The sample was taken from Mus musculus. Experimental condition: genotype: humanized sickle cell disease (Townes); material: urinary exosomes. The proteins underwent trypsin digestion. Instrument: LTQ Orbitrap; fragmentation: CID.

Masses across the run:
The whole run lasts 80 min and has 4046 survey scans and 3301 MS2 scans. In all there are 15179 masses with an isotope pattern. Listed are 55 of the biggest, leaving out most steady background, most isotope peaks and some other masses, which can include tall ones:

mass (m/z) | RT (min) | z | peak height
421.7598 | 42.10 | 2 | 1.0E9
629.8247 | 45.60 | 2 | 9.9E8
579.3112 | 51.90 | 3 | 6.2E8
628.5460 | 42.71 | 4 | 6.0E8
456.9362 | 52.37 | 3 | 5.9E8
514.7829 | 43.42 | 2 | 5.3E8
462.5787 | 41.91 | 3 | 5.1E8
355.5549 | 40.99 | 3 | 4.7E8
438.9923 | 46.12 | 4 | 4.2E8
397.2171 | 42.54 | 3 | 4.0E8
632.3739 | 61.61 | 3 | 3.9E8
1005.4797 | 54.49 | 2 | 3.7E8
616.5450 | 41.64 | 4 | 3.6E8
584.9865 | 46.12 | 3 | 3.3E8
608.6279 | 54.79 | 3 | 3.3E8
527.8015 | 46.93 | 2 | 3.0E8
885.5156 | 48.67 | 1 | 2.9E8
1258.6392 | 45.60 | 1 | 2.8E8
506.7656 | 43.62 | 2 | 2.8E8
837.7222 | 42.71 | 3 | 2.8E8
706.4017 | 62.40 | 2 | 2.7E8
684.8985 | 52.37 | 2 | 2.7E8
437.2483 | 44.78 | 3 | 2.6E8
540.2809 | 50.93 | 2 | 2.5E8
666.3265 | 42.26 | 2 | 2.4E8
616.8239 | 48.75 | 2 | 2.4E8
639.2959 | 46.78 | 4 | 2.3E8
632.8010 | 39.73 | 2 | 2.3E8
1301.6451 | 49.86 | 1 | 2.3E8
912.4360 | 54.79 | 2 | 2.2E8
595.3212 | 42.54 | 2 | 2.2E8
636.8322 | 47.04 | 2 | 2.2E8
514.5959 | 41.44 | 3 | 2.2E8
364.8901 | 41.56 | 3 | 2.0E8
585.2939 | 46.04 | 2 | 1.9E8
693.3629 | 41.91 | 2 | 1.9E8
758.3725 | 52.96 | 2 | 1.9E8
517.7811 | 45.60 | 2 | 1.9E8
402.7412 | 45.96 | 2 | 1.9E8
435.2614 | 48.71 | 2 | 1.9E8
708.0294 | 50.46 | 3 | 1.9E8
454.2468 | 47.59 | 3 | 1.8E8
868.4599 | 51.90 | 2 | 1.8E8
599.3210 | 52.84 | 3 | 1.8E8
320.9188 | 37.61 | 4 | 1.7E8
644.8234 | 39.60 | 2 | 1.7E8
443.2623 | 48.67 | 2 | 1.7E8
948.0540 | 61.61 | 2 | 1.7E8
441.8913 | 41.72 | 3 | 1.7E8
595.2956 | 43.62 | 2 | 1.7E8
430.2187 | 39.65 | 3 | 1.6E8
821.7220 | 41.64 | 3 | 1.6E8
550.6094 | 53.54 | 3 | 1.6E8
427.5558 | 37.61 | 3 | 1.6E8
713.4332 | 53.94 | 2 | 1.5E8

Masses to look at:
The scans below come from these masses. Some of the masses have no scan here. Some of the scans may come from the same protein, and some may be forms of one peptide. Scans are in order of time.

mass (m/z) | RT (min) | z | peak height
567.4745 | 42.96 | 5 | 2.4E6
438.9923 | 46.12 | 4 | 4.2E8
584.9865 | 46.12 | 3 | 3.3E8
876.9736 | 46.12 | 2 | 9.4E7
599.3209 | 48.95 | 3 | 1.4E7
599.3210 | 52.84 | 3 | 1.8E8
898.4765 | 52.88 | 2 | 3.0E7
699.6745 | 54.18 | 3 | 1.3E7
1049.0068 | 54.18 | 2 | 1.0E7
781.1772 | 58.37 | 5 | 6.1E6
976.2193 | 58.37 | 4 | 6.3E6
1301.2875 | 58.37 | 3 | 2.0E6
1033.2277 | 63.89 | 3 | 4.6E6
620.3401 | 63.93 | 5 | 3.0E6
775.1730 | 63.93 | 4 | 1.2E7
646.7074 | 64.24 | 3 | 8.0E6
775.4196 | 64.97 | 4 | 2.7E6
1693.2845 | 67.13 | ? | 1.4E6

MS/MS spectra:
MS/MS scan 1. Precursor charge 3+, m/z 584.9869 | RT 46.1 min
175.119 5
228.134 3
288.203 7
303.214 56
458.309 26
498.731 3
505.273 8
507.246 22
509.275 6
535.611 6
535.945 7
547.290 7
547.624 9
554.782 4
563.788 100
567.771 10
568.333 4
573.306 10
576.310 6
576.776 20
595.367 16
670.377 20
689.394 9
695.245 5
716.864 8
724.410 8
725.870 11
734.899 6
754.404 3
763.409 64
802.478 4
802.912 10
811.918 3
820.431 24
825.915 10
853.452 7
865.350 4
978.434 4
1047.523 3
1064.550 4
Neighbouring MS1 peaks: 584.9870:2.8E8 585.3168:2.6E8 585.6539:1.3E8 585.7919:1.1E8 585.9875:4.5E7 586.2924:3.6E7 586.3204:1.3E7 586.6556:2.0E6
Peak labels: 175.12 is y_1 | 303.21 is y_2 | 505.27 is y_4 | 576.31 is y_5 | 689.39 is y_6 | 802.48 is y_7 | 670.38 is y_11++ | 734.90 is y_12++ | 763.41 is y_13++ | 509.28 is y_13+++ | 820.43 is y_14++ | 547.29 is y_14+++ | 228.13 is b_2 | 1064.55 is b_9 | 725.87 is b_13++ | 568.33 is y_10-H2O++ | 754.40 is y_13-H2O++ | 811.92 is y_14-NH3++ | 1047.52 is b_9-NH3 | 716.86 is b_13-H2O++ | 547.62 is y_14+++ M+1
Interpretation: INGEWHTIILASDKR (confidence 0.99)
Protein: Major urinary protein 11 (Mup11, P04938) (or a close relative)

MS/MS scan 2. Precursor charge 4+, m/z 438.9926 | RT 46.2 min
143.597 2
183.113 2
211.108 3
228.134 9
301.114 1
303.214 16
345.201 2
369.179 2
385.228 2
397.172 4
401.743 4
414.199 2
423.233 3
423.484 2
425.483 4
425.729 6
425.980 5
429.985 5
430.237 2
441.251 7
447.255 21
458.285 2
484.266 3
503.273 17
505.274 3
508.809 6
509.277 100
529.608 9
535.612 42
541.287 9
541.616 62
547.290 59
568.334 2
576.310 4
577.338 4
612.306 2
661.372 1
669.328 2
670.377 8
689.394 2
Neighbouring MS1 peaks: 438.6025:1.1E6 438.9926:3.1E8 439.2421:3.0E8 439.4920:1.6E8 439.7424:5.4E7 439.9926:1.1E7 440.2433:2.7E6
The same neutral mass as scan 1, at another charge and at about the same time. The peaks in common include that scan's b_2, y_2, y_4, y_5, y_6, y_11++, y_13+++ and y_14+++.
Peak labels: 303.21 is y_2 | 505.27 is y_4 | 576.31 is y_5 | 689.39 is y_6 | 345.20 is y_6++ | 401.74 is y_7++ | 458.29 is y_8++ | 508.81 is y_9++ | 577.34 is y_10++ | 385.23 is y_10+++ | 670.38 is y_11++ | 447.26 is y_11+++ | 509.28 is y_13+++ | 547.29 is y_14+++ | 228.13 is b_2 | 414.20 is b_4 | 143.60 is y_2-NH3++ | 568.33 is y_10-H2O++ | 661.37 is y_11-H2O++ | 211.11 is b_2-NH3 | 397.17 is b_4-NH3 | 301.11 is int NGE
Interpretation: INGEWHTIILASDKR (confidence 0.99)
Protein: Major urinary protein 11 (Mup11, P04938) (or a close relative)

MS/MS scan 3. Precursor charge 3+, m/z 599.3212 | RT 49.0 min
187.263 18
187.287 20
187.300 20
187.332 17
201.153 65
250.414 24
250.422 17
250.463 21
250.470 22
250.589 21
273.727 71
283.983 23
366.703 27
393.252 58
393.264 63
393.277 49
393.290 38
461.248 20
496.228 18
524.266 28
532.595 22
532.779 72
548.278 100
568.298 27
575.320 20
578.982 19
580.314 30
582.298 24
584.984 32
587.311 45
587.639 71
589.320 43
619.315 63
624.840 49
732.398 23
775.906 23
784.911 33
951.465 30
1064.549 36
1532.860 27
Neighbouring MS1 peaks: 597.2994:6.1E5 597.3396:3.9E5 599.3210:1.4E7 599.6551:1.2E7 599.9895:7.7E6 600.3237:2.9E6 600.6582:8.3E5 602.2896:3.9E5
Peak labels: 461.25 is y_3 | 548.28 is y_4 | 619.32 is y_5 | 732.40 is y_6 | 366.70 is y_6++ | 784.91 is y_13++ | 951.47 is b_8 | 1064.55 is b_9 | 532.78 is b_9++ | 589.32 is b_10++ | 624.84 is b_11++ | 775.91 is y_13-H2O++ | 524.27 is b_9-NH3++ | 580.31 is b_10-H2O++
Interpretation: INGEWHTIILASDK(+43.01)R (confidence 0.40); else another sequence or form (confidence 0.60)
Protein: Major urinary protein 11 (Mup11, P04938) (or a close relative), if the peptide is right

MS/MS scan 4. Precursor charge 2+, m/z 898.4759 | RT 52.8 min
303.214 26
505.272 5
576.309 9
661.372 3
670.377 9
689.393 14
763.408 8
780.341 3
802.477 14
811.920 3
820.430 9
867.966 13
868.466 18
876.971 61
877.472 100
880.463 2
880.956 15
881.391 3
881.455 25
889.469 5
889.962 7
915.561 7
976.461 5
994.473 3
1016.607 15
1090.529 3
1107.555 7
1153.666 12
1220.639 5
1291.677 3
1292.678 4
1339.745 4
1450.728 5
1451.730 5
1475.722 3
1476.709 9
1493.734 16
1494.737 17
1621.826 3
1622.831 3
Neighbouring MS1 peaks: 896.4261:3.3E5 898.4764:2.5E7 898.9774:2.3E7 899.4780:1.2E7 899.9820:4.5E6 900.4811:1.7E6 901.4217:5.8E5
Relative to scan 2, this peptide measures about 43.00 Da heavier. Recurring here: scan 2's y_2, y_4, y_5, y_6 and y_11++.
Peak labels: 303.21 is y_2 | 505.27 is y_4 | 576.31 is y_5 | 689.39 is y_6 | 802.48 is y_7 | 915.56 is y_8 | 1016.61 is y_9 | 1153.67 is y_10 | 1339.75 is y_11 | 670.38 is y_11++ | 763.41 is y_13++ | 820.43 is y_14++ | 780.34 is b_6 | 881.39 is b_7 | 994.47 is b_8 | 1107.56 is b_9 | 1220.64 is b_10 | 1291.68 is b_11 | 1493.73 is b_13 | 1621.83 is b_14 | 661.37 is y_11-H2O++ | 1622.83 is y_14-NH3 | 811.92 is y_14-NH3++ | 976.46 is b_8-H2O | 1090.53 is b_9-NH3 | 1475.72 is b_13-H2O | 1476.71 is b_13-NH3 | 889.47 is parent-H2O++ | 889.96 is parent-NH3++ | 1292.68 is b_11 M+1 | 1494.74 is b_13 M+1
Interpretation: (+43.01)-INGEWHTIILASDKR (confidence 0.85); else another sequence or form (confidence 0.15)
Protein: Major urinary protein 11 (Mup11, P04938) (or a close relative)

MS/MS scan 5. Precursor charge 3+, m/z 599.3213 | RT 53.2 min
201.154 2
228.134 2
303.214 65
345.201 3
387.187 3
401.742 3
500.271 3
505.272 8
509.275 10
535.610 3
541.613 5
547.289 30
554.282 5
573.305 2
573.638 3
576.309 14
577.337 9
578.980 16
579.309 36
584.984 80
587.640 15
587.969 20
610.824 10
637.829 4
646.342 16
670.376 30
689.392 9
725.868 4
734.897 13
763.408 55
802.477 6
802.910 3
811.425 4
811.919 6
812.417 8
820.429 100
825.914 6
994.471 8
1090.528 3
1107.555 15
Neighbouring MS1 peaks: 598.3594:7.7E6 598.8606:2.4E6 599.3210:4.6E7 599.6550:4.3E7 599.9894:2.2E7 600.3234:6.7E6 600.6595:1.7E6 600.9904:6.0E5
Same neutral mass as scan 4, at another charge and at about the same time. Recurring here: scan 4's y_2, y_4, y_5, y_6, y_7, y_11++, y_13++ and y_14++.
Peak labels: 303.21 is y_2 | 505.27 is y_4 | 576.31 is y_5 | 689.39 is y_6 | 345.20 is y_6++ | 802.48 is y_7 | 401.74 is y_7++ | 577.34 is y_10++ | 670.38 is y_11++ | 734.90 is y_12++ | 763.41 is y_13++ | 509.28 is y_13+++ | 820.43 is y_14++ | 547.29 is y_14+++ | 994.47 is b_8 | 1107.56 is b_9 | 554.28 is b_9++ | 610.82 is b_10++ | 646.34 is b_11++ | 811.43 is b_14++ | 811.92 is y_14-NH3++ | 1090.53 is b_9-NH3 | 637.83 is b_11-NH3++ | 802.91 is b_14-NH3++ | 387.19 is int LASD | 812.42 is y_14-NH3++ M+1
Interpretation: (+43.01)-INGEWHTIILASDKR (confidence 0.80); else another sequence or form (confidence 0.20)
Protein: Major urinary protein 11 (Mup11, P04938) (or a close relative), if the peptide is right

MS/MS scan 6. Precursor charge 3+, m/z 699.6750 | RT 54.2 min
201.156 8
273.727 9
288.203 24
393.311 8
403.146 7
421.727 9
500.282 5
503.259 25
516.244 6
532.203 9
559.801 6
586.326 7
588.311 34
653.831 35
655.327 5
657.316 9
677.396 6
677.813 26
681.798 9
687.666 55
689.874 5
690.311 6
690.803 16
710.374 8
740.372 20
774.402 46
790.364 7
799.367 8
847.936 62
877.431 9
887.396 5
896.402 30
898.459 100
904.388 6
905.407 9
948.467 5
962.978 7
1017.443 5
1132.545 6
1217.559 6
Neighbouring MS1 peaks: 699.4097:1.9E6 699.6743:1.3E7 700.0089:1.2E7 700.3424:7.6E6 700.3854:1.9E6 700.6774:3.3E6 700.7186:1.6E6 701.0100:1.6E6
Peak labels: 288.20 is y_2 | 500.28 is y_4 | 421.73 is y_7++ | 503.26 is y_8++ | 559.80 is y_9++ | 588.31 is y_10++ | 653.83 is y_11++ | 710.37 is y_12++ | 774.40 is y_13++ | 847.94 is y_14++ | 898.46 is y_15++ | 962.98 is y_16++ | 403.15 is b_4 | 799.37 is b_14++ | 905.41 is b_16++ | 532.20 is b_5-H2O | 904.39 is b_8-H2O | 790.36 is b_14-H2O++ | 896.40 is b_16-H2O++
Interpretation: DGETFQLMGLYGREPDLR (confidence 0.99)
Protein: a variant or close relative of Major urinary protein 11 (Mup11, P04938)

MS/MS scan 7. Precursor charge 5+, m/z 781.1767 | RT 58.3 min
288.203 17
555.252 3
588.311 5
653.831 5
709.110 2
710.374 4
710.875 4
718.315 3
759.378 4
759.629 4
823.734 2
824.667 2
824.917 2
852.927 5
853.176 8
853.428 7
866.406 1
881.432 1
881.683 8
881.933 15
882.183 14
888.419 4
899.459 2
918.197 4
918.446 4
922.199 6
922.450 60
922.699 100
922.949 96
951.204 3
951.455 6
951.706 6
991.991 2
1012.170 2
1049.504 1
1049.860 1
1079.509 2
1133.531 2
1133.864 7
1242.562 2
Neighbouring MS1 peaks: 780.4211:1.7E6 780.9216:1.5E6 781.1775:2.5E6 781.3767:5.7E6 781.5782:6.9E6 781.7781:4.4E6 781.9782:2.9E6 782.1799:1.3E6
Compared with scan 6, the neutral mass is about 1804.84 Da heavier. The peaks in common include that scan's y_2, y_10++, y_11++ and y_12++.
Peak labels: 288.20 is y_2 | 588.31 is y_10++ | 653.83 is y_11++ | 710.37 is y_12++ | 710.88 is y_12++ M+1
Interpretation: TDYDNFLMAHLINEKDGETFQLMGLYGREPDLR (confidence 0.60); else another sequence or form (confidence 0.40)
Protein: a variant or close relative of Major urinary protein 11 (Mup11, P04938), if the peptide is right

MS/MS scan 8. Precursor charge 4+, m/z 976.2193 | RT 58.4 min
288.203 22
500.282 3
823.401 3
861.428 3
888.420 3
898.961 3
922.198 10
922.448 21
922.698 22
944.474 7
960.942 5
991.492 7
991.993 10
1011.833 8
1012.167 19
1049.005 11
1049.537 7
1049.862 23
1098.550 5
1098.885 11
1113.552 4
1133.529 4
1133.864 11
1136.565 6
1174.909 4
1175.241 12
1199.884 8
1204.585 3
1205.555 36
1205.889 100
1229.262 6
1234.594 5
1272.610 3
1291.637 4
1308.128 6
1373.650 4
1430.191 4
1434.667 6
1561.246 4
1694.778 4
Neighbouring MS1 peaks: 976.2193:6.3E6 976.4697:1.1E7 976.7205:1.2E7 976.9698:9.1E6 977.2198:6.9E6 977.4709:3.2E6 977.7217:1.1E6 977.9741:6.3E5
Peak labels: 288.20 is y_2 | 500.28 is y_4 | 991.49 is y_17++ | 1049.01 is y_18++ | 1234.59 is y_21++ | 823.40 is y_21+++ | 944.47 is y_24+++ | 1011.83 is y_26+++ | 1049.54 is y_27+++ | 1098.55 is y_28+++ | 1136.57 is y_29+++ | 1174.91 is y_30+++ | 1229.26 is y_31+++ | 922.20 is y_31++++ | 1434.67 is b_12 | 960.94 is b_16++ | 1205.56 is b_31+++ | 922.45 is y_31++++ M+1 | 922.70 is y_31++++ M+2 | 991.99 is y_17++ M+1 | 1012.17 is y_26+++ M+1 | 1098.89 is y_28+++ M+1 | 1175.24 is y_30+++ M+1 | 1205.89 is b_31+++ M+1
Interpretation: TDYDNFLMAHLINEKDGETFQLMGLYGREPDLR (confidence 0.90)
Protein: a variant or close relative of Major urinary protein 11 (Mup11, P04938)

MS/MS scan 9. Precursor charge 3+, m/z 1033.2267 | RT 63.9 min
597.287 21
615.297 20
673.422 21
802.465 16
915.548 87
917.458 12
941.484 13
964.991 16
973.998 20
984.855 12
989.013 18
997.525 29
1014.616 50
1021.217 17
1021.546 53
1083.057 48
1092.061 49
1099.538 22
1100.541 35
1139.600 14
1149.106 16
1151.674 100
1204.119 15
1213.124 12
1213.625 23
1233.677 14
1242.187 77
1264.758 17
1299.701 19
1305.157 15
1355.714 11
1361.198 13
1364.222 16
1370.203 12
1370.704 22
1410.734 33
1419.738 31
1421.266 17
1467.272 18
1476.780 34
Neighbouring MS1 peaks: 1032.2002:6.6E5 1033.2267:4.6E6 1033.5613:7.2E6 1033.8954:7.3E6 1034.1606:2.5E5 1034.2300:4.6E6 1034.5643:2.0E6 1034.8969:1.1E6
Peak labels: 673.42 is y_6 | 802.47 is y_7 | 915.55 is y_8 | 1014.62 is y_9 | 1151.67 is y_10 | 1264.76 is y_11 | 1242.19 is y_21++ | 1299.70 is y_22++ | 1364.22 is y_23++ | 615.30 is b_5 | 917.46 is b_15++ | 974.00 is b_16++ | 1092.06 is b_18++ | 1213.12 is b_20++ | 1370.20 is b_23++ | 1419.74 is b_24++ | 1233.68 is y_21-NH3++ | 1355.71 is y_23-NH3++ | 597.29 is b_5-H2O | 964.99 is b_16-H2O++ | 1083.06 is b_18-H2O++ | 1139.60 is b_19-H2O++ | 1204.12 is b_20-H2O++ | 1305.16 is b_22-NH3++ | 1361.20 is b_23-H2O++ | 1410.73 is b_24-H2O++ | 1467.27 is b_25-H2O++ | 1213.63 is b_20++ M+1 | 1370.70 is b_23++ M+1
Interpretation: EKIEDNGNFRLFLEQIHVLENSLVLK (confidence 0.90)
Protein: Major urinary protein 11 (Mup11, P04938) (or a close relative)

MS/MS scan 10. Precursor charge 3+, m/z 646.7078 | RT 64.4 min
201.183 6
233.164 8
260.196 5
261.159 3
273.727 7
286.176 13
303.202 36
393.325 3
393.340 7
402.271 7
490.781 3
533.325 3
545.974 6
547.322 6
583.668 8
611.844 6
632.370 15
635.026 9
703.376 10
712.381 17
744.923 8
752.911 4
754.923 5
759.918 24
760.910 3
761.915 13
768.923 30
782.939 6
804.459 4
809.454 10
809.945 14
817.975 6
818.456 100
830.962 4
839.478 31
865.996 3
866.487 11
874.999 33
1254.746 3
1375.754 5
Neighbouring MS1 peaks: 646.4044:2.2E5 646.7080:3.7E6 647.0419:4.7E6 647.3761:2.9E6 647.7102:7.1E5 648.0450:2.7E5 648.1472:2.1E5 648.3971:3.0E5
Peak labels: 260.20 is y_2 | 782.94 is y_13++ | 839.48 is y_14++ | 261.16 is b_2 | 830.96 is b_14-H2O++ | 233.16 is a_2
Interpretation: LFLEQIRVLENSLVLK, carrying an aluminium ion in place of three protons (+23.958 Da) at an undetermined site (confidence 0.40); else another sequence or form (confidence 0.60)
Protein: a variant or close relative of Major urinary protein 11 (Mup11, P04938), if the peptide is right

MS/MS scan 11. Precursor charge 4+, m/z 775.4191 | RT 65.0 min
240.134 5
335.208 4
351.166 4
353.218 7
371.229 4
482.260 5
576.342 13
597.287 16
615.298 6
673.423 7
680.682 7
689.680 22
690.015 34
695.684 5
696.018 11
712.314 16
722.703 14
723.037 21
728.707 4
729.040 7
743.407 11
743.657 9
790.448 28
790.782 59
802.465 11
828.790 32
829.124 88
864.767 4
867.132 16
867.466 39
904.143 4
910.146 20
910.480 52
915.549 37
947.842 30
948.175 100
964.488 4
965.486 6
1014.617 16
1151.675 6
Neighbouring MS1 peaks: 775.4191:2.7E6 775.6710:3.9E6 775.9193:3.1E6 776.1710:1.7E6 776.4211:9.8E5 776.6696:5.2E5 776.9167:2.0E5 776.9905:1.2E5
Compared with scan 9, this peptide measures about 0.99 Da heavier. Recurring here: that scan's b_5, y_6, y_7, y_8, y_9 and y_10.
Peak labels: 673.42 is y_6 | 802.47 is y_7 | 915.55 is y_8 | 1014.62 is y_9 | 1151.68 is y_10 | 576.34 is y_10++ | 790.45 is y_20+++ | 828.79 is y_21+++ | 867.13 is y_22+++ | 910.15 is y_23+++ | 947.84 is y_24+++ | 371.23 is b_3 | 615.30 is b_5 | 695.68 is b_17+++ | 728.71 is b_18+++ | 240.13 is b_2-H2O | 353.22 is b_3-H2O | 482.26 is b_4-H2O | 597.29 is b_5-H2O | 712.31 is b_6-H2O | 965.49 is b_16-H2O++ | 696.02 is b_17+++ M+1 | 729.04 is b_18+++ M+1 | 790.78 is y_20+++ M+1 | 829.12 is y_21+++ M+1 | 867.47 is y_22+++ M+1 | 910.48 is y_23+++ M+1 | 948.18 is y_24+++ M+1
Interpretation: EKIEDN(+0.98)GNFRLFLEQIHVLENSLVLK (confidence 0.70); else EKIEDNGN(+0.98)FRLFLEQIHVLENSLVLK (confidence 0.05); else EKIEDNGNFRLFLEQ(+0.98)IHVLENSLVLK (confidence 0.05); else another sequence or form (confidence 0.20)
These differ only in where the modification sits.
Protein: Major urinary protein 11 (Mup11, P04938) (or a close relative), if the peptide is right

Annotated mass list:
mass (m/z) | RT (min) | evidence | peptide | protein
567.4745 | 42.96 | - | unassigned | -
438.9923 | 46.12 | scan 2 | INGEWHTIILASDKR | Mup11 (or a close relative)
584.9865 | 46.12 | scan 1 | INGEWHTIILASDKR | Mup11 (or a close relative)
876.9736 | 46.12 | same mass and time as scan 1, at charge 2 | INGEWHTIILASDKR | Mup11 (or a close relative)
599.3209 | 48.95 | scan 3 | INGEWHTIILASDK(+43.01)R (only a guess) | Mup11 (or a close relative), if the peptide is right
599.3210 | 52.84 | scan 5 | (+43.01)-INGEWHTIILASDKR (uncertain) | Mup11 (or a close relative), if the peptide is right
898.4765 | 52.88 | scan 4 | (+43.01)-INGEWHTIILASDKR | Mup11 (or a close relative)
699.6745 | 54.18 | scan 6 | DGETFQLMGLYGREPDLR | a variant or close relative of Mup11
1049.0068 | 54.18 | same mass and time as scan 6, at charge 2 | DGETFQLMGLYGREPDLR | a variant or close relative of Mup11
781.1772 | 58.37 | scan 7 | TDYDNFLMAHLINEKDGETFQLMGLYGREPDLR (uncertain) | a variant or close relative of Mup11, if the peptide is right
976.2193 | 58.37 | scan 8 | TDYDNFLMAHLINEKDGETFQLMGLYGREPDLR | a variant or close relative of Mup11
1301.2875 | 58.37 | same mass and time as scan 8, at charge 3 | TDYDNFLMAHLINEKDGETFQLMGLYGREPDLR | a variant or close relative of Mup11
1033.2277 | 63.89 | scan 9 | EKIEDNGNFRLFLEQIHVLENSLVLK | Mup11 (or a close relative)
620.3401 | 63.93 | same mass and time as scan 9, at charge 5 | EKIEDNGNFRLFLEQIHVLENSLVLK | Mup11 (or a close relative)
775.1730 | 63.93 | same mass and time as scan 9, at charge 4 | EKIEDNGNFRLFLEQIHVLENSLVLK | Mup11 (or a close relative)
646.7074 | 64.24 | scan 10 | LFLEQIRVLENSLVLK, carrying an aluminium ion in place of three protons (+23.958 Da) at an undetermined site (only a guess) | a variant or close relative of Mup11, if the peptide is right
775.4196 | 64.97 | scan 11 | EKIEDN(+0.98)GNFRLFLEQIHVLENSLVLK (uncertain) | Mup11 (or a close relative), if the peptide is right
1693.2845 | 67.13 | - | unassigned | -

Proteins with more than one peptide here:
- Scans 1, 2, 4, 6, 8 and 9: 4 peptides of Major urinary protein 11 (Mup11, P04938) or of its close relatives. Scans 3, 5, 7, 10 and 11 may belong here too.